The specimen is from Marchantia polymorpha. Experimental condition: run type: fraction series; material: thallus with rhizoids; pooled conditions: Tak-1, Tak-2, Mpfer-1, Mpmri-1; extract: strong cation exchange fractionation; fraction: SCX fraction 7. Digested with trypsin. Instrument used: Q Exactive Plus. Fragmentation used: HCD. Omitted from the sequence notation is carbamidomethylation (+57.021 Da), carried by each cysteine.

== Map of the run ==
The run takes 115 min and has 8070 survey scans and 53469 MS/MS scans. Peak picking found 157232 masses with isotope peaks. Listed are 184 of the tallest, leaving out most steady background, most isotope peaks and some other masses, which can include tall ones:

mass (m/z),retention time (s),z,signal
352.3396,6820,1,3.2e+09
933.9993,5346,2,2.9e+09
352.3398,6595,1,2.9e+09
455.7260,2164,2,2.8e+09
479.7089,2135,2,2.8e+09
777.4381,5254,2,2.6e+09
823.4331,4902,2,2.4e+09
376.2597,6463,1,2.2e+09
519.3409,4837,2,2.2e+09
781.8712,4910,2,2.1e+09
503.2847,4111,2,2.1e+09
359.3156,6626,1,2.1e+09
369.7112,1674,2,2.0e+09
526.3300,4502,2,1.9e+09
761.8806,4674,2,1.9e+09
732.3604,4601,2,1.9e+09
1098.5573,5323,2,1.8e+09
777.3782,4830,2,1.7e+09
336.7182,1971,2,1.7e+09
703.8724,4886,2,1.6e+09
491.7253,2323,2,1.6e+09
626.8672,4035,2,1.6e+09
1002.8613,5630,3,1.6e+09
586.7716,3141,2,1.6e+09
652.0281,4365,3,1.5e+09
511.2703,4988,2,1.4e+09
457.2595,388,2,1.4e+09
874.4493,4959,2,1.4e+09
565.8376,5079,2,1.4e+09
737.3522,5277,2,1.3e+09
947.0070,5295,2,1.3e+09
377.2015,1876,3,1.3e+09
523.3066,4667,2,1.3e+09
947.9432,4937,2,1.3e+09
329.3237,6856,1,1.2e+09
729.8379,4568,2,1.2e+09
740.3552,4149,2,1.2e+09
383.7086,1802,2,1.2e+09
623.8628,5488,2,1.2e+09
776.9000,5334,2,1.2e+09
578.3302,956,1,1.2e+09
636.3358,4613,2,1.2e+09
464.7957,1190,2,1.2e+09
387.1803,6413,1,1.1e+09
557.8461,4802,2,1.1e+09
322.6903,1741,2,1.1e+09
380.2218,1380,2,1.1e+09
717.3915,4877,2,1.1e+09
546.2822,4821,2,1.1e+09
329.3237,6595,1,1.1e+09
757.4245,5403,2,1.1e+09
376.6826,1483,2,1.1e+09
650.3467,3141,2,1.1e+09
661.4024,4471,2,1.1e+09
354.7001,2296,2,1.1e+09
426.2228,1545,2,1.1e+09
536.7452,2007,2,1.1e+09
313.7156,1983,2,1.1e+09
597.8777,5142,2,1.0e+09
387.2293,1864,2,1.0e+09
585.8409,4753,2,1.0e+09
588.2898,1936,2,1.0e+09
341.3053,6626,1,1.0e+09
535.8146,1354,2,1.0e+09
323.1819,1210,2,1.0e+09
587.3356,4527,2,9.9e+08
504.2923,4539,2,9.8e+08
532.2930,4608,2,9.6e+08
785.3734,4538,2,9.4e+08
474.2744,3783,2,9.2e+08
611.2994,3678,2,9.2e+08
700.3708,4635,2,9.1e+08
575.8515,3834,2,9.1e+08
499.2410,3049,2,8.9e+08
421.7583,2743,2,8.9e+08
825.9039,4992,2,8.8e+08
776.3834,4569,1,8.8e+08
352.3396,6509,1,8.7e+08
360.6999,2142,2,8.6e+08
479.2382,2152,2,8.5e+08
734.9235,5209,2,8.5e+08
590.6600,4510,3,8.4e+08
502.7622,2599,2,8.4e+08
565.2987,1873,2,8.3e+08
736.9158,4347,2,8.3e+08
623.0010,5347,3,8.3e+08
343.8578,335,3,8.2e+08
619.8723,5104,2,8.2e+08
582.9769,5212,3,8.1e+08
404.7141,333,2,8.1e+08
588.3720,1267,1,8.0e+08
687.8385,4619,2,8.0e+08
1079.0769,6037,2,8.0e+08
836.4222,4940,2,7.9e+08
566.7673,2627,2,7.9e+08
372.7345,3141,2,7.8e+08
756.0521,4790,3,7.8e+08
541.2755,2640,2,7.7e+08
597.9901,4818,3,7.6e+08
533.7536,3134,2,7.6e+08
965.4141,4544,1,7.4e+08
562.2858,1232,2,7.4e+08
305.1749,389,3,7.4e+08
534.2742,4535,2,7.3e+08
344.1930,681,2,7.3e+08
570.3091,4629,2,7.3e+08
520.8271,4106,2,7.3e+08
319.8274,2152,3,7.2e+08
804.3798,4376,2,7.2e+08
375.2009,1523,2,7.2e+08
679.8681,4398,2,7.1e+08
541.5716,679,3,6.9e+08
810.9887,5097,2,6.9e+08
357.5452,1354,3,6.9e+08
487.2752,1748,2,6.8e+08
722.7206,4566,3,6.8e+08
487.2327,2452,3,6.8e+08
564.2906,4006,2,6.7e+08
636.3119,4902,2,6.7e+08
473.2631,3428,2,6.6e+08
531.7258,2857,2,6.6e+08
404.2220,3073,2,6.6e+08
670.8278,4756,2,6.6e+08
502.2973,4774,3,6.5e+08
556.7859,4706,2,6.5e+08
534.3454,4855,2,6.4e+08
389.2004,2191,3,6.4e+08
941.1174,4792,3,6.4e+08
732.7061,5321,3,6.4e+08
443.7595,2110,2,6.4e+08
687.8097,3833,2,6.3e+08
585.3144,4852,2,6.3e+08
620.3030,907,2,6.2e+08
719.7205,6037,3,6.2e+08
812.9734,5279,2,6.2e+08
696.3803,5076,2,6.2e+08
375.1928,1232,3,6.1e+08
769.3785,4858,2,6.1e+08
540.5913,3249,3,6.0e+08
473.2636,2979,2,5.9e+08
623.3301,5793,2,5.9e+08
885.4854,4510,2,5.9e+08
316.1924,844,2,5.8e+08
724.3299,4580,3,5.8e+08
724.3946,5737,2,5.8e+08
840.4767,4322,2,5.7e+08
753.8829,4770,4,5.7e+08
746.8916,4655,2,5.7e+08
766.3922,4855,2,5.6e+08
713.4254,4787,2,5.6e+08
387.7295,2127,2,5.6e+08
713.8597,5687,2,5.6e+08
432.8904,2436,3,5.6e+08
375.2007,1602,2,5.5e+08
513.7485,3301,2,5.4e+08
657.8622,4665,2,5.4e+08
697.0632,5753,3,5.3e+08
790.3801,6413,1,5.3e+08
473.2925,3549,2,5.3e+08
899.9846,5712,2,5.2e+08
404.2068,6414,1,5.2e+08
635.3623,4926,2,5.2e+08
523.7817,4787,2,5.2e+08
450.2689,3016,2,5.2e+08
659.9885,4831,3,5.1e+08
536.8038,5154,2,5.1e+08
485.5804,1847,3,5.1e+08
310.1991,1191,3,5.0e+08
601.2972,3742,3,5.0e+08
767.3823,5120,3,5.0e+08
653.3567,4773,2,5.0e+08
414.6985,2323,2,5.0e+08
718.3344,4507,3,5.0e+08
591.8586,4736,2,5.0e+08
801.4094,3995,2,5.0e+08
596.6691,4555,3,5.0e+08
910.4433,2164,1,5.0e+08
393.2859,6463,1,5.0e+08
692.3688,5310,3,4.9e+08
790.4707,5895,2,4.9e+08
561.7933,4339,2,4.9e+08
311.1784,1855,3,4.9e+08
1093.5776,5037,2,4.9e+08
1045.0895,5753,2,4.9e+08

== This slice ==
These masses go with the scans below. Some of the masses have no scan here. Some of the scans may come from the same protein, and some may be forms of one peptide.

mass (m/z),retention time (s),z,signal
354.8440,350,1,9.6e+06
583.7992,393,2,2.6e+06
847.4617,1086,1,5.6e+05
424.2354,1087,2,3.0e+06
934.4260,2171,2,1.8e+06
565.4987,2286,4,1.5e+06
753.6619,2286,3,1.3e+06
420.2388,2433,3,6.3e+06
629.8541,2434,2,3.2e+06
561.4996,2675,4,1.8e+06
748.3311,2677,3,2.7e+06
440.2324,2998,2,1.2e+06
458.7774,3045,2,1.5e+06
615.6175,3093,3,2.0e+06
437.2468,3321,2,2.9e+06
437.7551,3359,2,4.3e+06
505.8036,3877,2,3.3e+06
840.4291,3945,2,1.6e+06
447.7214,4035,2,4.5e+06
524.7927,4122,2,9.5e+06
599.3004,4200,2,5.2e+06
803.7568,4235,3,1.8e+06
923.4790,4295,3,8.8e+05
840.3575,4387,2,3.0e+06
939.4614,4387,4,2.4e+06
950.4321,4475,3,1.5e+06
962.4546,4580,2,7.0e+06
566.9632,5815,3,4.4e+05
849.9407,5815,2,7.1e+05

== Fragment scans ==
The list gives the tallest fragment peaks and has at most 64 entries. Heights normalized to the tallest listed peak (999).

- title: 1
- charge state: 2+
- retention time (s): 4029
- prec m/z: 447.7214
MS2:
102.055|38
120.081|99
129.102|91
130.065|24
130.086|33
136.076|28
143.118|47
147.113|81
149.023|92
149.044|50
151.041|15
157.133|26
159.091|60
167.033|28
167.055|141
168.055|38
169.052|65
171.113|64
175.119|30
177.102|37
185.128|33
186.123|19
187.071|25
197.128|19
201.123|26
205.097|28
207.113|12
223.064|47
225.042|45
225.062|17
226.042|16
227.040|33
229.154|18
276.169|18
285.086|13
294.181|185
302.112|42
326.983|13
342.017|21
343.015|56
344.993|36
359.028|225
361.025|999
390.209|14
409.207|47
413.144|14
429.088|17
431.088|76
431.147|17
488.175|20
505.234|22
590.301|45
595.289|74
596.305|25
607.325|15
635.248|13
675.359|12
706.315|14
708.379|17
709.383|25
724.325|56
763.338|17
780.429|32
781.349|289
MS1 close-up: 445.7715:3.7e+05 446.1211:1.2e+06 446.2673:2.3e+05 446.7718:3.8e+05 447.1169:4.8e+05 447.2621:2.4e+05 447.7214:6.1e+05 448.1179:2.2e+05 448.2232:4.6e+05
Annotation: 147.113 (y(1)) | 294.181 (y(2)) | 409.207 (y(3)) | 595.289 (y(4)) | 724.325 (y(5)) | 781.349 (y(6)) | 171.113 (b(2)) | 129.102 (y(1)-H2O) | 130.086 (y(1)-NH3) | 276.169 (y(2)-H2O) | 706.315 (y(5)-H2O) | 763.338 (y(6)-H2O) | 143.118 (a(2)) | 488.175 (int. GEWD) | 102.055 (imm(E)) | 120.081 (imm(F)) | 159.091 (imm(W))
Candidate: LGEWDFK
Probability: 0.99
Alternative assignments: none close
From: Nudix hydrolase domain-containing protein (AXG93_2841s1120, A0A176WR17)

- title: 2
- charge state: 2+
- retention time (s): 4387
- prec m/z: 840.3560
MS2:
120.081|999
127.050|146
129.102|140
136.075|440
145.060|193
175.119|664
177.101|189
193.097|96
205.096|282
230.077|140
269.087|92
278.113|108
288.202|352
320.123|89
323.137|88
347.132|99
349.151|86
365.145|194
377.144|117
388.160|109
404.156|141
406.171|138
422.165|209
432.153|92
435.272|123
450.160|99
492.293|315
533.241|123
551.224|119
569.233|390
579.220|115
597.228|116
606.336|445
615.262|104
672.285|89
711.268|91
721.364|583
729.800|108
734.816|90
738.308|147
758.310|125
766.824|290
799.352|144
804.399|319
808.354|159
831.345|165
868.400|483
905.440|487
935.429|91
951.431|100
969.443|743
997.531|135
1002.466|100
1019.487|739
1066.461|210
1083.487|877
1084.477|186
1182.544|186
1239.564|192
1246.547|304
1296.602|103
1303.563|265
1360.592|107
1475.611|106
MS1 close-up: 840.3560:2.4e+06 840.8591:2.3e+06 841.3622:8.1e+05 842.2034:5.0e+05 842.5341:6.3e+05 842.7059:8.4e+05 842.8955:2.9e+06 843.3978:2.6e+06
Annotation: no assignments
Candidate: no reliable match

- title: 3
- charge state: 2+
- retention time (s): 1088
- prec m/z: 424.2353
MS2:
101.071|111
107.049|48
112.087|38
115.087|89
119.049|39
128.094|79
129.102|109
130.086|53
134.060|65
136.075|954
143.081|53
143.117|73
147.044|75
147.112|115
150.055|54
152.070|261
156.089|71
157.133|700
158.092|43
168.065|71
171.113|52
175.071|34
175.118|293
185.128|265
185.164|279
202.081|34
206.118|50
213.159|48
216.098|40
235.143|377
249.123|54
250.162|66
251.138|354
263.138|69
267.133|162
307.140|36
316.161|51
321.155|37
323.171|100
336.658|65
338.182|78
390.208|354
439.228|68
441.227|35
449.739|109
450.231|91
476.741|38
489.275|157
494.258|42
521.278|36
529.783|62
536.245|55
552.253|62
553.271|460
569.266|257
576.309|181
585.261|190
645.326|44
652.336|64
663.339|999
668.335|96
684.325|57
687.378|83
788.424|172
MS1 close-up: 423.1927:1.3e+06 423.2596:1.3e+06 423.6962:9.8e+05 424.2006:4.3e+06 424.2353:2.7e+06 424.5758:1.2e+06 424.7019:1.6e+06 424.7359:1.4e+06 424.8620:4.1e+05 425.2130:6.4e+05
Annotation: 175.118 (y(1)) | 390.208 (y(4)) | 489.275 (y(5)) | 576.309 (y(6)) | 663.339 (y(7)) | 185.128 (b(2)) | 158.092 (y(1)-NH3) | 316.161 (y(3)-NH3) | 645.326 (y(7)-H2O) | 323.171 (y(7)-H2O++) | 157.133 (a(2)) | 216.098 (int. GSA) | 112.087 (imm(R-NH3))
Candidate: ALSSVGSAR
Probability: 0.99
Alternative assignments: none close
From: Bulb-type lectin domain-containing protein (Mp_7g13130, A0AAF6BZ20)

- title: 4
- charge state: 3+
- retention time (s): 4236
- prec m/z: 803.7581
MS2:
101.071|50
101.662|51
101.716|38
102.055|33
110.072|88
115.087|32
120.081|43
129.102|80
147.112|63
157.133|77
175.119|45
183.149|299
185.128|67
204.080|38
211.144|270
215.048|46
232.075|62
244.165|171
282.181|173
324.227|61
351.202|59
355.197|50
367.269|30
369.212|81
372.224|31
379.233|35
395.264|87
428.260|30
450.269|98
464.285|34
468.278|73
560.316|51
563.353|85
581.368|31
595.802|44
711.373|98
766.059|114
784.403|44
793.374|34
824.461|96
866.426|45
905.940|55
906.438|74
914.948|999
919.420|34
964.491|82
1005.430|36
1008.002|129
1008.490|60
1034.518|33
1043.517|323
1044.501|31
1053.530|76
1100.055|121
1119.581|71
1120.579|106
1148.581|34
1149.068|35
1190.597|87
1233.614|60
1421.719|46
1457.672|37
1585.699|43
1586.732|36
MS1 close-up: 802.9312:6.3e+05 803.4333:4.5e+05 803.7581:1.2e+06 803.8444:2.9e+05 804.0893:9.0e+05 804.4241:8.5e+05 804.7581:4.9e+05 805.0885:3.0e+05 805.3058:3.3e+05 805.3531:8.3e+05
Annotation: 147.112 (y(1)) | 244.165 (y(2)) | 372.224 (y(3)) | 824.461 (y(8)) | 1053.530 (y(11)) | 1190.597 (y(12)) | 595.802 (y(12)++) | 866.426 (y(17)++) | 914.948 (y(18)++) | 964.491 (y(19)++) | 1008.002 (y(20)++) | 1043.517 (y(21)++) | 1100.055 (y(22)++) | 1148.581 (y(23)++) | 766.059 (y(23)+++) | 211.144 (b(2)) | 324.227 (b(3)) | 395.264 (b(4)) | 581.368 (b(6)) | 129.102 (y(1)-H2O) | 355.197 (y(3)-NH3) | 905.940 (y(18)-H2O++) | 906.438 (y(18)-NH3++) | 1034.518 (y(21)-H2O++) | 464.285 (b(5)-H2O) | 563.353 (b(6)-H2O) | 784.403 (b(16)-H2O++) | 183.149 (a(2)) | 367.269 (a(4)) | 157.133 (int. IA-CO) | 185.128 (int. IA) | 282.181 (int. PIA) | 369.212 (int. PIAS) | 468.278 (int. PIASV) | 101.071 (imm(Q)) | 102.055 (imm(E)) | 110.072 (imm(H))
Candidate: IPIASVPGENIQHGGDGGPLQQPK
Probability: 0.99
Alternative assignments: none close
From: Tify domain-containing protein (Mp_1g04410, A0AAF6ALG0)

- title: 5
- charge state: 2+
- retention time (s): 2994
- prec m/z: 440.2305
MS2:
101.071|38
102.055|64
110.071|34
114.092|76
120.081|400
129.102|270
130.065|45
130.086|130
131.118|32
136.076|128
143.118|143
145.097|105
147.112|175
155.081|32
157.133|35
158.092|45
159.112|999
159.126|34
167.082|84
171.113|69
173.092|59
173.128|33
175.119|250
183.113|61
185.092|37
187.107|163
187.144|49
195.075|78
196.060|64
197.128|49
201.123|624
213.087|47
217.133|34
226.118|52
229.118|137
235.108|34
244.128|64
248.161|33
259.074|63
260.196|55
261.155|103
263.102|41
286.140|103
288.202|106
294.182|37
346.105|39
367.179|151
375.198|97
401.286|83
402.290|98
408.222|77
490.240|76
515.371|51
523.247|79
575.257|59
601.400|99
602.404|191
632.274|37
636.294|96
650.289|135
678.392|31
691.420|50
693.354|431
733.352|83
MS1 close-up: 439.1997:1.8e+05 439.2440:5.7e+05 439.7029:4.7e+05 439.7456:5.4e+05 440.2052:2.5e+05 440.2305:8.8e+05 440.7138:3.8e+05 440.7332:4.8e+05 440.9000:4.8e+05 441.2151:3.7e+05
Annotation: 147.112 (y(1)) | 261.155 (y(2)) | 408.222 (y(3)) | 523.247 (y(4)) | 693.354 (y(6)) | 187.107 (b(2)) | 244.128 (b(3)) | 733.352 (b(7)) | 129.102 (y(1)-H2O) | 130.086 (y(1)-NH3) | 226.118 (b(3)-H2O) | 159.112 (a(2)) | 286.140 (int. GLD) | 120.081 (imm(F))
Candidate: SVGLDFNK
Probability: 0.99
Alternative assignments: none close
From: VDE lipocalin domain-containing protein (AXG93_2024s1050, A0A176VKS1)

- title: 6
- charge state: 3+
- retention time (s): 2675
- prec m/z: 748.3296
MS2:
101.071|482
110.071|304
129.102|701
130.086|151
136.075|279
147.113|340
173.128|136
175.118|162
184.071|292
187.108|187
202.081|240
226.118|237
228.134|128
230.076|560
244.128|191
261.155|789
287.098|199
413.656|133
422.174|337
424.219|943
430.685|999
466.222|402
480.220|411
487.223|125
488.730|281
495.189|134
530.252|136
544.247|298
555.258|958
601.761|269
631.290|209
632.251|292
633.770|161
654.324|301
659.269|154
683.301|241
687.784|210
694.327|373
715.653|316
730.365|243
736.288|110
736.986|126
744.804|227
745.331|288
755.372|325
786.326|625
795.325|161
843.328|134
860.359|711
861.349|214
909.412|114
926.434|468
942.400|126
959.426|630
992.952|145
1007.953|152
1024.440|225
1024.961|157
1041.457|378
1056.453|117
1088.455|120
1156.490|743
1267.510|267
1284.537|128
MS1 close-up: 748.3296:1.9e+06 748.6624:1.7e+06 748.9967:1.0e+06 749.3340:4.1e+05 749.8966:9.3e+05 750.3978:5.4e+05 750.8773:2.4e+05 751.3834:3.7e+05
Annotation: 147.113 (y(1)) | 261.155 (y(2)) | 424.219 (y(3)) | 555.258 (y(4)) | 654.324 (y(5)) | 755.372 (y(6)) | 926.434 (y(8)) | 1041.457 (y(9)) | 1156.490 (y(10)) | 1284.537 (y(11)) | 230.076 (b(2)) | 287.098 (b(3)) | 495.189 (b(5)) | 632.251 (b(6)) | 745.331 (b(7)) | 860.359 (b(8)) | 430.685 (b(8)++) | 959.426 (b(9)) | 480.220 (b(9)++) | 544.247 (b(10)++) | 601.761 (b(11)++) | 659.269 (b(12)++) | 687.784 (b(13)++) | 744.804 (b(14)++) | 795.325 (b(15)++) | 129.102 (y(1)-H2O) | 130.086 (y(1)-NH3) | 244.128 (y(2)-NH3) | 909.412 (y(8)-NH3) | 1024.440 (y(9)-NH3) | 1267.510 (y(11)-NH3) | 633.770 (y(11)-H2O++) | 683.301 (y(12)-H2O++) | 1056.453 (y(19)-NH3++) | 843.328 (b(8)-NH3) | 422.174 (b(8)-NH3++) | 942.400 (b(9)-NH3) | 736.288 (b(14)-NH3++) | 786.326 (b(15)-H2O++) | 202.081 (a(2)) | 228.134 (int. VQ) | 101.071 (imm(Q)) | 110.071 (imm(H)) | 136.075 (imm(Y))
Candidate: NDGAHHIDVQDDGNTVMYNK
Probability: 0.99
Alternative assignments: none close
From: Bulb-type lectin domain-containing protein (Mp_7g13130, A0AAF6BZ20)

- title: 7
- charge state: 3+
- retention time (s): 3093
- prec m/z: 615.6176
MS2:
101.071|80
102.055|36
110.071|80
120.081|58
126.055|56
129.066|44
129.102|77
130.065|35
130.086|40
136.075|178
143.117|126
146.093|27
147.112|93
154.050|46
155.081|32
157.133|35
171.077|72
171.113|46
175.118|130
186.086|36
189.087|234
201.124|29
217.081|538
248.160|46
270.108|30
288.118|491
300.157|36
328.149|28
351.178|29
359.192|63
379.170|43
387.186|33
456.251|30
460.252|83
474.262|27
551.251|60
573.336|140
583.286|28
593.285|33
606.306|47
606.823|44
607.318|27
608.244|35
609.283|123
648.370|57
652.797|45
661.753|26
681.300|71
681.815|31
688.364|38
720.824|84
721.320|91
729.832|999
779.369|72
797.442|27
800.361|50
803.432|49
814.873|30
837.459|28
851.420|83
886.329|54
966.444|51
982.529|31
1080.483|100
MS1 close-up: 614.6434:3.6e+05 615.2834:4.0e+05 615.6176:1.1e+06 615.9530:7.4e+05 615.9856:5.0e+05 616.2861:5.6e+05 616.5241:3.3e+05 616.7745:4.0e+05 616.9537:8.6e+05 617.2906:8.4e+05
Annotation: 175.118 (y(1)) | 460.252 (y(4)) | 573.336 (y(5)) | 688.364 (y(6)) | 851.420 (y(7)) | 966.444 (y(8)) | 1080.483 (y(9)) | 609.283 (y(10)++) | 652.797 (y(11)++) | 681.300 (y(12)++) | 729.832 (y(13)++) | 779.369 (y(14)++) | 814.873 (y(15)++) | 217.081 (b(2)) | 288.118 (b(3)) | 387.186 (b(4)) | 720.824 (y(13)-H2O++) | 721.320 (y(13)-NH3++) | 270.108 (b(3)-H2O) | 189.087 (a(2)) | 359.192 (a(4)) | 143.117 (int. AV-CO) | 155.081 (int. PG) | 171.113 (int. AV) | 379.170 (int. PGSH) | 608.244 (int. PGSHND) | 102.055 (imm(E)) | 110.071 (imm(H)) | 136.075 (imm(Y))
Candidate: SEAVPGSHNDYDIGVER
Probability: 0.99
Alternative assignments: none close
From: Polyglutamine-binding protein 1 (AXG93_1130s1370, A0A176VG57)

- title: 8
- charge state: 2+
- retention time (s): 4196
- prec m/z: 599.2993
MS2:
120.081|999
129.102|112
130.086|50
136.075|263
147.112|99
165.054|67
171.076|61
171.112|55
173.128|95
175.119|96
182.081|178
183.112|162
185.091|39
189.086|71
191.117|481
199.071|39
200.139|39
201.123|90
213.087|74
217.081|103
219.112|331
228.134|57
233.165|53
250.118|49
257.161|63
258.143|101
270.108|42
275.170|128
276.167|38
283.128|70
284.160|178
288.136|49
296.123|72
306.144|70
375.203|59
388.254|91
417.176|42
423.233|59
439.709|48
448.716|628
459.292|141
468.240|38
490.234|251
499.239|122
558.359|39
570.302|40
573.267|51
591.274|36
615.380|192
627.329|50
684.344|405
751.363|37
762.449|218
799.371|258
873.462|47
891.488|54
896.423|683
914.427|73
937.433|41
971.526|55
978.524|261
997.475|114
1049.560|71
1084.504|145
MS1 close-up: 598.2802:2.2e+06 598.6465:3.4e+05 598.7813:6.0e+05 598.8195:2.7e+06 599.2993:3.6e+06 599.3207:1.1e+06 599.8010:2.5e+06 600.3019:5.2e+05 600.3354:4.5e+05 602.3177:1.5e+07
Annotation: 175.119 (y(1)) | 276.167 (y(2)) | 423.233 (y(3)) | 570.302 (y(4)) | 627.329 (y(5)) | 684.344 (y(6)) | 799.371 (y(7)) | 896.423 (y(8)) | 448.716 (y(8)++) | 997.475 (y(9)) | 499.239 (y(9)++) | 1084.504 (y(10)) | 201.123 (b(2)) | 439.709 (y(8)-H2O++) | 490.234 (y(9)-H2O++) | 183.112 (b(2)-H2O) | 284.160 (b(3)-H2O) | 173.128 (a(2)) | 171.076 (int. ST-H2O) | 185.091 (int. PD-CO) | 189.086 (int. ST) | 213.087 (int. PD) | 270.108 (int. PDG) | 120.081 (imm(F))
Candidate: ISTPDGGFFTR
Probability: 0.99
Alternative assignments: none close
From: VDE lipocalin domain-containing protein (AXG93_2024s1050, A0A176VKS1)
Likely interfering peptide: FASEFGVAIQK (2+), giving 147.112 (y(1)) | 219.112 (b(2)) | 275.170 (y(2)) | 306.144 (b(3)) | 388.254 (y(3)) | 459.292 (y(4)) | 558.359 (y(5)) | 615.380 (y(6)) | 762.449 (y(7)) | 891.488 (y(8)) | 978.524 (y(9)) | 1049.560 (y(10))

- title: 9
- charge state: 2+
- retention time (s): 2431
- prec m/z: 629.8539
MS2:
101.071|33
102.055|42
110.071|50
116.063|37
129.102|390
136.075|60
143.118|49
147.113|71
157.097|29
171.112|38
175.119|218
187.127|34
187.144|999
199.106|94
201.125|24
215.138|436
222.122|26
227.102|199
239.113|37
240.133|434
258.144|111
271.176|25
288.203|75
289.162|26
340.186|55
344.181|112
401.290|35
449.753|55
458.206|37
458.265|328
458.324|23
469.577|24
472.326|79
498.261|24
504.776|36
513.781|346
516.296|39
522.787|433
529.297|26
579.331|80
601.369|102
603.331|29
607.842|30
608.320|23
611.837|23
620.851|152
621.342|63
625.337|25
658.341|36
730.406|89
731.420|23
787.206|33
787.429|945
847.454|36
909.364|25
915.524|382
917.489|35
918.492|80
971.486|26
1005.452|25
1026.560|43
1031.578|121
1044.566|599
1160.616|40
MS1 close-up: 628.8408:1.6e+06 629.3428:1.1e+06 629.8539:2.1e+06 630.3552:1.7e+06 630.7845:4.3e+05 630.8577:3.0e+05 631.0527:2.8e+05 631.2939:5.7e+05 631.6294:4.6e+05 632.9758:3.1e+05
Annotation: 175.119 (y(1)) | 288.203 (y(2)) | 401.290 (y(3)) | 472.326 (y(4)) | 601.369 (y(5)) | 730.406 (y(6)) | 787.429 (y(7)) | 915.524 (y(8)) | 458.265 (y(8)++) | 1044.566 (y(9)) | 522.787 (y(9)++) | 579.331 (y(10)++) | 215.138 (b(2)) | 344.181 (b(3)) | 529.297 (b(5)) | 658.341 (b(6)) | 271.176 (y(2)-NH3) | 449.753 (y(8)-NH3++) | 1026.560 (y(9)-H2O) | 513.781 (y(9)-H2O++) | 187.144 (a(2)) | 620.851 (precursor-H2O++) | 621.342 (precursor-NH3++) | 240.133 (int. EK-H2O) | 258.144 (int. EK) | 102.055 (imm(E))
Candidate: TIEKGEEAILR
Probability: 0.99
Alternative assignments: none close
From: VDE lipocalin domain-containing protein (AXG93_2024s1050, A0A176VKS1)

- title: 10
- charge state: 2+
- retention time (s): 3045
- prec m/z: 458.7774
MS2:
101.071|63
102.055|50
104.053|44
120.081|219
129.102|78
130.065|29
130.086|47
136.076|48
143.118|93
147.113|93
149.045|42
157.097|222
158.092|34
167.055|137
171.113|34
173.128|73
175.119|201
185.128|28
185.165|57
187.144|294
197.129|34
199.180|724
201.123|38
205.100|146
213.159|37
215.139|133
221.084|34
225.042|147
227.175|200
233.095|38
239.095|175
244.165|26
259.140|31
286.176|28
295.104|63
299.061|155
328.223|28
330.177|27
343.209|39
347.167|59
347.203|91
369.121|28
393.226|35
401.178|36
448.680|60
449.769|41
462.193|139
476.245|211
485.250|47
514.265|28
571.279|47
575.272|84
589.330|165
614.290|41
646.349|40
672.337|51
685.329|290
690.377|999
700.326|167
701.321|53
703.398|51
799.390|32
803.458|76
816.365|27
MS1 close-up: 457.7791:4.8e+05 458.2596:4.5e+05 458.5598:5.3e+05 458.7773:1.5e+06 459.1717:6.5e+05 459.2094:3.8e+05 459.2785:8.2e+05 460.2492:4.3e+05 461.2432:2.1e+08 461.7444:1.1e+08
Annotation: 175.119 (y(1)) | 347.203 (y(3)) | 476.245 (y(4)) | 589.330 (y(5)) | 690.377 (y(6)) | 803.458 (y(7)) | 227.175 (b(2)) | 328.223 (b(3)) | 158.092 (y(1)-NH3) | 259.140 (y(2)-NH3) | 330.177 (y(3)-NH3) | 393.226 (y(7)-H2O++) | 199.180 (a(2)) | 449.769 (precursor-H2O++) | 187.144 (int. IT-CO) | 197.129 (int. IT-H2O) | 215.139 (int. IT) | 102.055 (imm(E))
Candidate: LITLEATR
Probability: 0.95
Alternative assignments: none close
From: Uncharacterized protein (AXG93_4368s2010, A0A176VZM0)

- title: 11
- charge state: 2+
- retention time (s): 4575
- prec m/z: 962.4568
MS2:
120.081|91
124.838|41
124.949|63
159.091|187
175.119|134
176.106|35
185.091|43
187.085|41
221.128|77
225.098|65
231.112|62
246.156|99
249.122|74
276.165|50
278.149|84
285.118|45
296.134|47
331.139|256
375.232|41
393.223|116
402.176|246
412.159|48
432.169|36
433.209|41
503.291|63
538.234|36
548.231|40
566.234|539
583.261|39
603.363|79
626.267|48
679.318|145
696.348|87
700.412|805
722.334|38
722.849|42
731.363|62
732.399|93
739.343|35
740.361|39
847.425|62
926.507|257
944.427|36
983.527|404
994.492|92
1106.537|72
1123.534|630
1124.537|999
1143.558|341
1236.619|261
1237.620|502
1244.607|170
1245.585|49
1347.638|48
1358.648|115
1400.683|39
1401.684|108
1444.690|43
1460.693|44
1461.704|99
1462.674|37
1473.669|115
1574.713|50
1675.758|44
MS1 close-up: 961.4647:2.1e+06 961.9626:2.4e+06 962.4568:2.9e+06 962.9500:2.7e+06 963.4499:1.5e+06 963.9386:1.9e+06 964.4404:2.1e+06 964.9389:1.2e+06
Annotation: 175.119 (y(1)) | 246.156 (y(2)) | 393.223 (y(3)) | 603.363 (y(5)) | 700.412 (y(6)) | 926.507 (y(8)) | 983.527 (y(9)) | 1143.558 (y(10)) | 1244.607 (y(11)) | 1358.648 (y(12)) | 1473.669 (y(13)) | 1574.713 (y(14)) | 1675.758 (y(15)) | 249.122 (b(2)) | 231.112 (b(2)-H2O) | 433.209 (b(4)-H2O) | 548.231 (b(5)-H2O) | 221.128 (a(2)) | 432.169 (int. TTDN) | 120.081 (imm(F))
Candidate: FTTTDNTCGPEPPLFAR
Probability: 0.90
Alternative assignments: none close
From: VDE lipocalin domain-containing protein (AXG93_2024s1050, A0A176VKS1)

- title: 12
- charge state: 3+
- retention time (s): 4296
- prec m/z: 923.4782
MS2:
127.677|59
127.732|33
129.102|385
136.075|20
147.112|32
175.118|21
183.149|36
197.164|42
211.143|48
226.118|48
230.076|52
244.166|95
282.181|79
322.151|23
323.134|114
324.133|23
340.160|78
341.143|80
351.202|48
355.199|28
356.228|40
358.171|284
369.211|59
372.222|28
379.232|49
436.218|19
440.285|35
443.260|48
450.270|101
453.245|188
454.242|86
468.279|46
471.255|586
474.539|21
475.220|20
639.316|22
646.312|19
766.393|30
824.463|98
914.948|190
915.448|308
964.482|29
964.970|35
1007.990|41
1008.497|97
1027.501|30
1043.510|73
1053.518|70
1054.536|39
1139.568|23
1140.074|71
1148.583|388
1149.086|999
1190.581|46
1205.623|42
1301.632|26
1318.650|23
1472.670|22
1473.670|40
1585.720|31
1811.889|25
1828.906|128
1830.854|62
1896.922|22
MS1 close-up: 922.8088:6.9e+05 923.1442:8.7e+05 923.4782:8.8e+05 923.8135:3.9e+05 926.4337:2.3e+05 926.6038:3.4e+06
Annotation: 147.112 (y(1)) | 244.166 (y(2)) | 372.222 (y(3)) | 824.463 (y(8)) | 1053.518 (y(11)) | 1190.581 (y(12)) | 1318.650 (y(13)) | 1828.906 (y(18)) | 914.948 (y(18)++) | 964.482 (y(19)++) | 1007.990 (y(20)++) | 1043.510 (y(21)++) | 1148.583 (y(23)++) | 230.076 (b(2)) | 358.171 (b(3)) | 471.255 (b(4)) | 129.102 (y(1)-H2O) | 355.199 (y(3)-NH3) | 1301.632 (y(13)-NH3) | 1811.889 (y(18)-NH3) | 1139.568 (y(23)-H2O++) | 1140.074 (y(23)-NH3++) | 340.160 (b(3)-H2O) | 341.143 (b(3)-NH3) | 453.245 (b(4)-H2O) | 443.260 (a(4)) | 183.149 (int. IP-CO) | 211.143 (int. IP) | 226.118 (int. QP) | 282.181 (int. PIA) | 356.228 (int. NKI) | 369.211 (int. PIAS) | 468.279 (int. PIASV) | 915.448 (y(18)++ iso1) | 1008.497 (y(20)++ iso1) | 1149.086 (y(23)++ iso1)
Candidate: DNKIPIASVPGENIQHGGDGGPLQQPK picked at isotope +2
Probability: 0.99
Alternative assignments: none close
From: Tify domain-containing protein (Mp_1g04410, A0AAF6ALG0)

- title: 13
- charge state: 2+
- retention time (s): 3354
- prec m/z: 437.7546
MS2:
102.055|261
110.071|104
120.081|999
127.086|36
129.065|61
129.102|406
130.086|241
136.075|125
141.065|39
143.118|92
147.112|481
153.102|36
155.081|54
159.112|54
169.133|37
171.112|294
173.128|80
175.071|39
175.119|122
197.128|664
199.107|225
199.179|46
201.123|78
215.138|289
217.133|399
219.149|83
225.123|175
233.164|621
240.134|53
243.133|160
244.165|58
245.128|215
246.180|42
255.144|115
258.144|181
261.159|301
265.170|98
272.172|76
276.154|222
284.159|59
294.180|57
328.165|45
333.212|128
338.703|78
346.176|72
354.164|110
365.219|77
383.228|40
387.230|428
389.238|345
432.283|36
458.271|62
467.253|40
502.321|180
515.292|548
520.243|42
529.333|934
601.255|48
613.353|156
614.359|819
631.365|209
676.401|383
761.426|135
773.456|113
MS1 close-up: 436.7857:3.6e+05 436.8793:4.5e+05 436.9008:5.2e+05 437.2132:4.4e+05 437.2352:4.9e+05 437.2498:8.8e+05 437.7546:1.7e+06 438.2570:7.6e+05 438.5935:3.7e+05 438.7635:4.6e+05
Annotation: 147.112 (y(1)) | 246.180 (y(2)) | 333.212 (y(3)) | 432.283 (y(4)) | 529.333 (y(5)) | 265.170 (y(5)++) | 676.401 (y(6)) | 338.703 (y(6)++) | 773.456 (y(7)) | 387.230 (y(7)++) | 199.107 (b(2)) | 346.176 (b(3)) | 129.102 (y(1)-H2O) | 130.086 (y(1)-NH3) | 328.165 (b(3)-H2O) | 171.112 (a(2)) | 284.159 (int. PVS) | 383.228 (int. PVSV) | 120.081 (imm(F))
Candidate: TPFPVSVK
Probability: 0.99
Alternative assignments: none close
From: Tify domain-containing protein (Mp_1g04410, A0AAF6ALG0)

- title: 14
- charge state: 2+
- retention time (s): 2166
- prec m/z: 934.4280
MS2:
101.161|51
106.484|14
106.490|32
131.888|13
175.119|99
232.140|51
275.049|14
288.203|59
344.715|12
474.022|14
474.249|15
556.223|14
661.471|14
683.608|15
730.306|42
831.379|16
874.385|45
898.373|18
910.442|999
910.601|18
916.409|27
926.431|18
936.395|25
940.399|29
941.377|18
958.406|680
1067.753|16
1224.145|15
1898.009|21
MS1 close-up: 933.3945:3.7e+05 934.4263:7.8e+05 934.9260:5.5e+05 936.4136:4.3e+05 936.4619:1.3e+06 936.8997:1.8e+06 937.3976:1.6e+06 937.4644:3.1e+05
Annotation: no assignments
Candidate: unidentified

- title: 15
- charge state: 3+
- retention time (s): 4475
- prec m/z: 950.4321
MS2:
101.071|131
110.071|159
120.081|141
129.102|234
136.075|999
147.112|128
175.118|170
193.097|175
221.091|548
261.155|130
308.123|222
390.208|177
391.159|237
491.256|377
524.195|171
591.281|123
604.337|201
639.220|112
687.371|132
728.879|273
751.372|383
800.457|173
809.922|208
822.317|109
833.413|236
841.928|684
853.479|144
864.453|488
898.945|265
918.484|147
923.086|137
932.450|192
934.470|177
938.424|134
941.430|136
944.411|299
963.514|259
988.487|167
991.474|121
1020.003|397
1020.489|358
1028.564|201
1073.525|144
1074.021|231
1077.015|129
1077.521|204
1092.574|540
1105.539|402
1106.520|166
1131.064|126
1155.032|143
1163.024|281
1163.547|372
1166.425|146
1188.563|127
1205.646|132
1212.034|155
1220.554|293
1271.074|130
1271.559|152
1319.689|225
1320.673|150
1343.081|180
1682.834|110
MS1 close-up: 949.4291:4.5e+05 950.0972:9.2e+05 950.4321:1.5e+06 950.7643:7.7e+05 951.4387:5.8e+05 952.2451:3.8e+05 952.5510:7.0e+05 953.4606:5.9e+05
Annotation: 175.118 (y(1)) | 390.208 (y(3)) | 491.256 (y(4)) | 604.337 (y(5)) | 751.372 (y(6)) | 864.453 (y(7)) | 963.514 (y(8)) | 1092.574 (y(9)) | 1205.646 (y(10)) | 1319.689 (y(11)) | 728.879 (y(12)++) | 1682.834 (y(14)) | 841.928 (y(14)++) | 898.945 (y(15)++) | 934.470 (y(16)++) | 991.474 (y(17)++) | 1020.003 (y(18)++) | 1077.015 (y(19)++) | 1105.539 (y(20)++) | 1163.024 (y(21)++) | 1220.554 (y(22)++) | 1271.074 (y(23)++) | 221.091 (b(2)) | 308.123 (b(3)) | 524.195 (b(5)) | 639.220 (b(6)) | 1166.425 (b(12)) | 822.317 (b(16)++) | 687.371 (y(6)-CH4SO) | 800.457 (y(7)-CH4SO) | 1028.564 (y(9)-CH4SO) | 809.922 (y(14)-CH4SO++) | 833.413 (y(14)-NH3++) | 1073.525 (y(20)-CH4SO++) | 1212.034 (y(22)-NH3++) | 391.159 (b(4)-H2O) | 193.097 (a(2)) | 944.411 (precursor-NH3+++) | 591.281 (int. PEHNI) | 101.071 (imm(Q)) | 110.071 (imm(H)) | 136.075 (imm(Y)) | 1074.021 (y(20)-CH4SO++ iso1) | 1077.521 (y(19)++ iso1)
Candidate: YGSTDDGNGNANPEHNIEVLM[+15.9949]ITSQR picked at isotope +1
Probability: 0.99
Alternative assignments: none close
From: Nudix hydrolase domain-containing protein (AXG93_2841s1120, A0A176WR17)

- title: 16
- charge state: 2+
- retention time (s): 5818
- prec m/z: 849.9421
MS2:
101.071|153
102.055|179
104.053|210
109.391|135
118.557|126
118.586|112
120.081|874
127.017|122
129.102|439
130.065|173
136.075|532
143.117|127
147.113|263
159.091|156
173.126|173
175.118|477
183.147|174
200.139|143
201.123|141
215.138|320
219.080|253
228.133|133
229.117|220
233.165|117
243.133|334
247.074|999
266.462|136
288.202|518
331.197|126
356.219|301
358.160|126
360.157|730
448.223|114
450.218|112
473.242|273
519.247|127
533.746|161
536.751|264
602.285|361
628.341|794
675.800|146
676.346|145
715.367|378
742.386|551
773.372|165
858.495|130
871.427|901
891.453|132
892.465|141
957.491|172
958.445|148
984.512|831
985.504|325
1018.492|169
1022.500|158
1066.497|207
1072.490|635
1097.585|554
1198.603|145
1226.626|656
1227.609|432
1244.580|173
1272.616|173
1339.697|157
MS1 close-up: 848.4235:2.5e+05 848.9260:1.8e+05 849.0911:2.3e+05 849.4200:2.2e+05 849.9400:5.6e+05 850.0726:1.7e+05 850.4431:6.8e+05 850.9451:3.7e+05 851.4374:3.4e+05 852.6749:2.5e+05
Annotation: 175.118 (y(1)) | 288.202 (y(2)) | 628.341 (y(5)) | 742.386 (y(6)) | 871.427 (y(7)) | 984.512 (y(8)) | 1097.585 (y(9)) | 1226.626 (y(10)) | 1339.697 (y(11)) | 247.074 (b(2)) | 360.157 (b(3)) | 473.242 (b(4)) | 602.285 (b(5)) | 715.367 (b(6)) | 957.491 (b(8)) | 219.080 (a(2)) | 201.123 (int. DI-CO) | 215.138 (int. LE-CO) | 229.117 (int. DI) | 243.133 (int. LE) | 356.219 (int. LLE) | 101.071 (imm(Q)) | 102.055 (imm(E)) | 104.053 (imm(M))
Candidate: DMLLELLENPQDIR
Probability: 0.99
Alternative assignments: none close
From: Magnesium transporter (AXG93_4620s1980, A0A176VYB4)

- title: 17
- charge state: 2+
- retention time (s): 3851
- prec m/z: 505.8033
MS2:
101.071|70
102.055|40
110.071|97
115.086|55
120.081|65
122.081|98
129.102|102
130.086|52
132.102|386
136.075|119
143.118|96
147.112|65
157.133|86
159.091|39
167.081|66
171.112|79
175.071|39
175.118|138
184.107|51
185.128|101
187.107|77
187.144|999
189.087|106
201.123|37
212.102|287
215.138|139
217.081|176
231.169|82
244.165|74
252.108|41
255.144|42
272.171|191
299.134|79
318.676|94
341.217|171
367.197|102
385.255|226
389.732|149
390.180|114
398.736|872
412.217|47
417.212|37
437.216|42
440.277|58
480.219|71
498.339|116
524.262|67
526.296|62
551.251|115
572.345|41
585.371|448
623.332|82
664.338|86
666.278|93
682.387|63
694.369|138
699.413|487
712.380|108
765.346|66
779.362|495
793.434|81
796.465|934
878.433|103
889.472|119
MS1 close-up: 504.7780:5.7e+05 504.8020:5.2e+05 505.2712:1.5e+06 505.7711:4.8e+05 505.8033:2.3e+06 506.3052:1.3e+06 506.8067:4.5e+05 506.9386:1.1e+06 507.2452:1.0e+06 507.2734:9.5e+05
Annotation: 175.118 (y(1)) | 272.171 (y(2)) | 385.255 (y(3)) | 498.339 (y(4)) | 585.371 (y(5)) | 699.413 (y(6)) | 796.465 (y(7)) | 398.736 (y(7)++) | 215.138 (b(2)) | 255.144 (y(2)-NH3) | 682.387 (y(6)-NH3) | 389.732 (y(7)-H2O++) | 187.144 (a(2)) | 184.107 (int. PN-CO) | 201.123 (int. SI) | 212.102 (int. PN) | 299.134 (int. PNS) | 412.217 (int. LPNS)
Candidate: TLPNSIIPR
Probability: 0.99
Alternative assignments: none close
From: VDE lipocalin domain-containing protein (AXG93_2024s1050, A0A176VKS1)

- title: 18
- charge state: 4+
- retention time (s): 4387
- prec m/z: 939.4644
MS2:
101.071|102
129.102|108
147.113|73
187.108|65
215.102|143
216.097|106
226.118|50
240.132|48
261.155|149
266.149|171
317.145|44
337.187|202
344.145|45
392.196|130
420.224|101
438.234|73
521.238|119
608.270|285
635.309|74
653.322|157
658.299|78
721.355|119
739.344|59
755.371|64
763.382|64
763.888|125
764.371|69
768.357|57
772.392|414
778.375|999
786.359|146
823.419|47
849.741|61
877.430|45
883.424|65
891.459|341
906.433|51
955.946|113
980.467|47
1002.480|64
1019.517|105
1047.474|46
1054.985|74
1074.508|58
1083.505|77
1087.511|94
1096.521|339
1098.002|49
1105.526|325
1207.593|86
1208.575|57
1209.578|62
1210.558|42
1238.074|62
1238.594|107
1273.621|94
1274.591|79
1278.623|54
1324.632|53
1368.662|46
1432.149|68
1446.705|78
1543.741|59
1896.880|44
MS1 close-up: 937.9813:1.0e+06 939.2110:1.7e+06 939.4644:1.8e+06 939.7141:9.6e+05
Annotation: 147.113 (y(1)) | 261.155 (y(2)) | 392.196 (y(3)) | 521.238 (y(4)) | 608.270 (y(5)) | 721.355 (y(6)) | 778.375 (y(7)) | 891.459 (y(8)) | 1019.517 (y(9)) | 1207.593 (y(11)) | 1278.623 (y(12)) | 772.392 (y(15)++) | 215.102 (b(2)) | 344.145 (b(3)) | 658.299 (b(7)) | 786.359 (b(8)) | 883.424 (b(9)) | 955.946 (b(19)++) | 1105.526 (b(22)++) | 1273.621 (b(26)++) | 129.102 (y(1)-H2O) | 1002.480 (y(9)-NH3) | 763.382 (y(15)-H2O++) | 768.357 (b(8)-H2O) | 1096.521 (b(22)-H2O++) | 187.108 (a(2)) | 216.097 (int. SQ) | 226.118 (int. QP) | 240.132 (int. PAA) | 266.149 (int. PPA) | 317.145 (int. TSQ) | 337.187 (int. PPAA) | 438.234 (int. PPAAT) | 101.071 (imm(Q)) | 763.888 (y(15)-H2O++ iso1)
Candidate: VDEGSGLQPVGAVHSPHENPTTPPAATSQIGISEMNK picked at isotope +2
Probability: 0.99
Alternative assignments: none close
From: Tify domain-containing protein (Mp_1g04410, A0AAF6ALG0)

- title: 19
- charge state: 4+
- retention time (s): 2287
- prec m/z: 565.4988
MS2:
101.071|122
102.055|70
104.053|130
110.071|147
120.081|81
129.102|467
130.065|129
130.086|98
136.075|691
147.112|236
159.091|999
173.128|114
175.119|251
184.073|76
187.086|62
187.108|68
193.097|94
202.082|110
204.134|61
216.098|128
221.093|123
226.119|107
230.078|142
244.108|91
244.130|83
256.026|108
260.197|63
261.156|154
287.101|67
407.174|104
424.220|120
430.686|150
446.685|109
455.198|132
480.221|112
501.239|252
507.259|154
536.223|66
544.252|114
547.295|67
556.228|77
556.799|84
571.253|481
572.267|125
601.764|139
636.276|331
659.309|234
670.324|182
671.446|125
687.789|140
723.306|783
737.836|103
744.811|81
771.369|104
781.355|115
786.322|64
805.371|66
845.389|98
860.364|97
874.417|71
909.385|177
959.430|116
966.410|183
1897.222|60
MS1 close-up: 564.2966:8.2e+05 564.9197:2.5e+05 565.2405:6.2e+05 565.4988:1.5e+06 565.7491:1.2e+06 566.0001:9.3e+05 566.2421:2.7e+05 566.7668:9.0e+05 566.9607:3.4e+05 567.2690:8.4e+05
Relative to scan 6, the neutral mass is about 16.00 Da heavier. The peaks in common include scan 6's b(9)++, b(10)++, b(11)++, b(13)++, b(14)++, y(1), y(2) and y(3). Shifted by that mass: scan 6's y(4) to 571.253, y(5) to 670.324, y(6) to 771.369.
Annotation: 147.112 (y(1)) | 261.156 (y(2)) | 424.220 (y(3)) | 571.253 (y(4)) | 670.324 (y(5)) | 771.369 (y(6)) | 230.078 (b(2)) | 287.101 (b(3)) | 860.364 (b(8)) | 430.686 (b(8)++) | 959.430 (b(9)) | 480.221 (b(9)++) | 544.252 (b(10)++) | 601.764 (b(11)++) | 687.789 (b(13)++) | 744.811 (b(14)++) | 129.102 (y(1)-H2O) | 130.086 (y(1)-NH3) | 244.130 (y(2)-NH3) | 507.259 (y(4)-CH4SO) | 805.371 (y(14)-H2O++) | 786.322 (b(15)-H2O++) | 909.385 (b(17)-H2O++) | 202.082 (a(2)) | 101.071 (imm(Q)) | 104.053 (imm(M)) | 110.071 (imm(H)) | 136.075 (imm(Y))
Candidate: NDGAHHIDVQDDGNTVM[+15.9949]YNK
Probability: 0.99
Alternative assignments: none close
From: Bulb-type lectin domain-containing protein (Mp_7g13130, A0AAF6BZ20)

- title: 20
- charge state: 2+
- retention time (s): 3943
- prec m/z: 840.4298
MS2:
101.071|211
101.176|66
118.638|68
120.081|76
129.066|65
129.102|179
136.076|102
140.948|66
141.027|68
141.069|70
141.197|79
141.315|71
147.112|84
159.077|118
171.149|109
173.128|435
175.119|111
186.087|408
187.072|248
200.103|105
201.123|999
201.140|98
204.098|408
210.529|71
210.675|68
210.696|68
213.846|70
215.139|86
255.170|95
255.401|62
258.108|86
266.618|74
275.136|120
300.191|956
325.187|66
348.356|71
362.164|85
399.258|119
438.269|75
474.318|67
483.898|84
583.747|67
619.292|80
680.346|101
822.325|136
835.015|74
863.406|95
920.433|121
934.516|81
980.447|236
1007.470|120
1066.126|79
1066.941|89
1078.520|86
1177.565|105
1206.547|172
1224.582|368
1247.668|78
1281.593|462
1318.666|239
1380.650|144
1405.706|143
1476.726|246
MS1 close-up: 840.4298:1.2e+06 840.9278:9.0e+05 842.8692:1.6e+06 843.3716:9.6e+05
Annotation: 204.098 (y(2)) | 275.136 (y(3)) | 362.164 (y(4)) | 980.447 (y(11)) | 1224.582 (y(13)) | 1281.593 (y(14)) | 1380.650 (y(15)) | 201.123 (b(2)) | 300.191 (b(3)) | 399.258 (b(4)) | 934.516 (b(9)) | 1247.668 (b(13)) | 1318.666 (b(14)) | 1405.706 (b(15)) | 186.087 (y(2)-H2O) | 187.072 (y(2)-NH3) | 258.108 (y(3)-NH3) | 1206.547 (y(13)-H2O) | 438.269 (b(5)-H2O) | 173.128 (a(2)) | 159.077 (int. AS) | 200.103 (int. QA) | 101.071 (imm(Q)) | 120.081 (imm(F))
Candidate: SIVVGPFPHGGQAASAQG
Probability: 0.99
Alternative assignments: none close
From: Tify domain-containing protein (Mp_1g04410, A0AAF6ALG0)

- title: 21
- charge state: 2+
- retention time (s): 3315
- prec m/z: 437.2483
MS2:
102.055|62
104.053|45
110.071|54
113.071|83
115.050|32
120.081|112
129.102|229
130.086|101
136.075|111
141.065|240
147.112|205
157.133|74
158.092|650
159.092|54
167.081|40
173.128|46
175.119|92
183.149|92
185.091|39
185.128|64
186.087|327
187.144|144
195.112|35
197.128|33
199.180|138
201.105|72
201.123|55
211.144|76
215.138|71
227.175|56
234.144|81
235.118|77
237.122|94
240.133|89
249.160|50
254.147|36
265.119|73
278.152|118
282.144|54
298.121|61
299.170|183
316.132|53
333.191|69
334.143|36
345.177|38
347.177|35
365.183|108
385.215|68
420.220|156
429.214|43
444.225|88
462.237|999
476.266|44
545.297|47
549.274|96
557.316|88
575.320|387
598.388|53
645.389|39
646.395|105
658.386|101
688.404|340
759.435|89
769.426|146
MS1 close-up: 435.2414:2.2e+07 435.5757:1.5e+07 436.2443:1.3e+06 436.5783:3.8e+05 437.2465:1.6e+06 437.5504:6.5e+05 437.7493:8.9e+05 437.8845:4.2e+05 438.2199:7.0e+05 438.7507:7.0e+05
Annotation: 147.112 (y(1)) | 278.152 (y(2)) | 365.183 (y(3)) | 462.237 (y(4)) | 575.320 (y(5)) | 688.404 (y(6)) | 759.435 (y(7)) | 186.087 (b(2)) | 299.170 (b(3)) | 129.102 (y(1)-H2O) | 130.086 (y(1)-NH3) | 347.177 (y(3)-H2O) | 444.225 (y(4)-H2O) | 282.144 (b(3)-NH3) | 158.092 (a(2)) | 157.133 (int. AL-CO) | 167.081 (int. PS-H2O) | 183.149 (int. LP-CO) | 185.091 (int. PS) | 185.128 (int. AL) | 199.180 (int. LL-CO) | 211.144 (int. LP) | 227.175 (int. LL) | 298.121 (int. PSM-H2O) | 316.132 (int. PSM) | 429.214 (int. LPSM) | 104.053 (imm(M))
Candidate: NALLPSMK
Probability: 0.99
Alternative assignments: none close
From: Bulb-type lectin domain-containing protein (Mp_7g13130, A0AAF6BZ20)

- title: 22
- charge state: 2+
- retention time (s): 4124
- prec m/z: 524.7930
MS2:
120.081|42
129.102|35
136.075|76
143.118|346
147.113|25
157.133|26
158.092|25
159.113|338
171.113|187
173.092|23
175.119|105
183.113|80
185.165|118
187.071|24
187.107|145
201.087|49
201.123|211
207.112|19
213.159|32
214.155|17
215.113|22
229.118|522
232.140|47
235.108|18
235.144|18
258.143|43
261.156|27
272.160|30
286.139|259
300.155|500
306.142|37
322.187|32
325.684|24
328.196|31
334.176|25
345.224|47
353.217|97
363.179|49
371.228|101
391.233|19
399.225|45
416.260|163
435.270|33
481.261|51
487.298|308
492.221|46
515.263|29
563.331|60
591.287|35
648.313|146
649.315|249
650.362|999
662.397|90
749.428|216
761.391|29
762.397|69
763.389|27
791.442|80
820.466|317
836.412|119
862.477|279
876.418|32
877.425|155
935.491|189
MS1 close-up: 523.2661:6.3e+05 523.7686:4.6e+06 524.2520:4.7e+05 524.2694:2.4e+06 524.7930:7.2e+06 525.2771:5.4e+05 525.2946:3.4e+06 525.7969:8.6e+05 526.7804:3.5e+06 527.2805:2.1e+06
Annotation: 175.119 (y(1)) | 232.140 (y(2)) | 345.224 (y(3)) | 416.260 (y(4)) | 487.298 (y(5)) | 650.362 (y(6)) | 325.684 (y(6)++) | 749.428 (y(7)) | 820.466 (y(8)) | 935.491 (y(9)) | 229.118 (b(2)) | 300.155 (b(3)) | 399.225 (b(4)) | 158.092 (y(1)-NH3) | 215.113 (y(2)-NH3) | 328.196 (y(3)-NH3) | 201.123 (a(2)) | 272.160 (a(3)) | 371.228 (a(4)) | 143.118 (int. AV-CO) | 171.113 (int. AV) | 187.071 (int. DA) | 207.112 (int. YA-CO) | 235.108 (int. YA) | 286.139 (int. DAV) | 306.142 (int. YAA) | 334.176 (int. AVY) | 136.075 (imm(Y))
Candidate: LDAVYAALGR
Probability: 0.99
Alternative assignments: none close
From: Bulb-type lectin domain-containing protein (Mp_7g13130, A0AAF6BZ20)

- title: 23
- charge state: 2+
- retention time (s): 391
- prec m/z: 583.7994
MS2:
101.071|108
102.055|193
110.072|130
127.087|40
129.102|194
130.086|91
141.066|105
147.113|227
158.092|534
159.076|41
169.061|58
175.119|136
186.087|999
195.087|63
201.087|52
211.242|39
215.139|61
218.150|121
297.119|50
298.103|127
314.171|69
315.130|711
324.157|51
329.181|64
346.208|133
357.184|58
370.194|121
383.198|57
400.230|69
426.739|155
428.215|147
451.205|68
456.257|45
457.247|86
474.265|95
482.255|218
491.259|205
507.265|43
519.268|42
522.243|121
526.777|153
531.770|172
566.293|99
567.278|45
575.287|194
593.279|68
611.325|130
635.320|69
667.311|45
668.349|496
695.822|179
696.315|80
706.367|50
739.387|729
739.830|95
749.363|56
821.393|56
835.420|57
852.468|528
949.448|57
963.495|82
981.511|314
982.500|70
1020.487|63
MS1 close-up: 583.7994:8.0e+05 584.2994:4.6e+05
Annotation: 147.113 (y(1)) | 218.150 (y(2)) | 346.208 (y(3)) | 474.265 (y(4)) | 611.325 (y(5)) | 668.349 (y(6)) | 739.387 (y(7)) | 370.194 (y(7)++) | 852.468 (y(8)) | 426.739 (y(8)++) | 981.511 (y(9)) | 491.259 (y(9)++) | 526.777 (y(10)++) | 186.087 (b(2)) | 315.130 (b(3)) | 428.215 (b(4)) | 821.393 (b(8)) | 949.448 (b(9)) | 1020.487 (b(10)) | 129.102 (y(1)-H2O) | 130.086 (y(1)-NH3) | 329.181 (y(3)-NH3) | 456.257 (y(4)-H2O) | 963.495 (y(9)-H2O) | 482.255 (y(9)-H2O++) | 169.061 (b(2)-NH3) | 297.119 (b(3)-H2O) | 298.103 (b(3)-NH3) | 158.092 (a(2)) | 575.287 (precursor-NH3++) | 195.087 (int. GH) | 201.087 (int. AE) | 314.171 (int. AEL) | 451.205 (int. GHQQ) | 101.071 (imm(Q)) | 102.055 (imm(E)) | 110.072 (imm(H))
Candidate: NAELAGHQQAK
Probability: 0.99
Alternative assignments: none close
From: Polyglutamine-binding protein 1 (AXG93_1130s1370, A0A176VG57)

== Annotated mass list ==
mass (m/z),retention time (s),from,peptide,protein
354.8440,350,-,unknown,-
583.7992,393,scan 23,NAELAGHQQAK,Polyglutamine-binding protein 1 (A0A176VG57)
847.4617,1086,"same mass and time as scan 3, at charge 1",ALSSVGSAR,Bulb-type lectin domain-containing protein (A0AAF6BZ20)
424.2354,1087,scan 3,ALSSVGSAR,Bulb-type lectin domain-containing protein (A0AAF6BZ20)
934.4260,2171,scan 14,unknown,-
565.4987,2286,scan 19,NDGAHHIDVQDDGNTVM[+15.9949]YNK,Bulb-type lectin domain-containing protein (A0AAF6BZ20)
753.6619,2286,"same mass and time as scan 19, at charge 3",NDGAHHIDVQDDGNTVM[+15.9949]YNK,Bulb-type lectin domain-containing protein (A0AAF6BZ20)
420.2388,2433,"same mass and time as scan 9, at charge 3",TIEKGEEAILR,VDE lipocalin domain-containing protein (A0A176VKS1)
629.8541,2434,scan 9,TIEKGEEAILR,VDE lipocalin domain-containing protein (A0A176VKS1)
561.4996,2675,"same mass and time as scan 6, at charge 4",NDGAHHIDVQDDGNTVMYNK,Bulb-type lectin domain-containing protein (A0AAF6BZ20)
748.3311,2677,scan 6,NDGAHHIDVQDDGNTVMYNK,Bulb-type lectin domain-containing protein (A0AAF6BZ20)
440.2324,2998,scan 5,SVGLDFNK,VDE lipocalin domain-containing protein (A0A176VKS1)
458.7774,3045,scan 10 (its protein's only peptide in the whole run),LITLEATR,Uncharacterized protein (A0A176VZM0) (rests on one peptide)
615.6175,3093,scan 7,SEAVPGSHNDYDIGVER,Polyglutamine-binding protein 1 (A0A176VG57)
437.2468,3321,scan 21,NALLPSMK,Bulb-type lectin domain-containing protein (A0AAF6BZ20)
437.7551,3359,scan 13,TPFPVSVK,Tify domain-containing protein (A0AAF6ALG0)
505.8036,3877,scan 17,TLPNSIIPR,VDE lipocalin domain-containing protein (A0A176VKS1)
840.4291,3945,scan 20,SIVVGPFPHGGQAASAQG,Tify domain-containing protein (A0AAF6ALG0)
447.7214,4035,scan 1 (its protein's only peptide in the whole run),LGEWDFK,Nudix hydrolase domain-containing protein (A0A176WR17) (rests on one peptide)
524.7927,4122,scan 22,LDAVYAALGR,Bulb-type lectin domain-containing protein (A0AAF6BZ20)
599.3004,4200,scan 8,ISTPDGGFFTR,VDE lipocalin domain-containing protein (A0A176VKS1)
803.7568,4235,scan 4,IPIASVPGENIQHGGDGGPLQQPK,Tify domain-containing protein (A0AAF6ALG0)
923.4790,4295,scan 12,DNKIPIASVPGENIQHGGDGGPLQQPK picked at isotope +2,Tify domain-containing protein (A0AAF6ALG0)
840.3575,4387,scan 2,unknown,-
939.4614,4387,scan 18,VDEGSGLQPVGAVHSPHENPTTPPAATSQIGISEMNK picked at isotope +2,Tify domain-containing protein (A0AAF6ALG0)
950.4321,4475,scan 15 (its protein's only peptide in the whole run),YGSTDDGNGNANPEHNIEVLM[+15.9949]ITSQR picked at isotope +1,Nudix hydrolase domain-containing protein (A0A176WR17) (rests on one peptide)
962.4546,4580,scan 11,FTTTDNTCGPEPPLFAR,VDE lipocalin domain-containing protein (A0A176VKS1)
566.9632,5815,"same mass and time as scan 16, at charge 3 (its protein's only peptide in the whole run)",DMLLELLENPQDIR,Magnesium transporter (A0A176VYB4) (rests on one peptide)
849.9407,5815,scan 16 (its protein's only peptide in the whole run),DMLLELLENPQDIR,Magnesium transporter (A0A176VYB4) (rests on one peptide)

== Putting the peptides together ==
- Scans 1 and 15: 2 peptides of Nudix hydrolase domain-containing protein (AXG93_2841s1120, A0A176WR17). These scans cover residues 235-260 and 299-305 of its 399 residues.
- Scans 3, 6, 19, 21 and 22: 4 peptides of Bulb-type lectin domain-containing protein (Mp_7g13130, A0AAF6BZ20). These scans cover residues 67-75, 109-116, 218-227 and 743-762 of its 898 residues.
- Scans 4, 12, 13, 18 and 20: 5 peptides of Tify domain-containing protein (Mp_1g04410, A0AAF6ALG0). These scans cover residues 273-307, 509-545 and 1053-1070 of its 1070 residues.
- Scans 5, 8, 9, 11 and 17: 5 peptides of VDE lipocalin domain-containing protein (AXG93_2024s1050, A0A176VKS1). These scans cover residues 305-315, 385-393, 400-424 and 428-438 of its 508 residues.
- Scans 7 and 23: 2 peptides of Polyglutamine-binding protein 1 (AXG93_1130s1370, A0A176VG57). These scans cover residues 795-811 and 1129-1139 of its 1161 residues.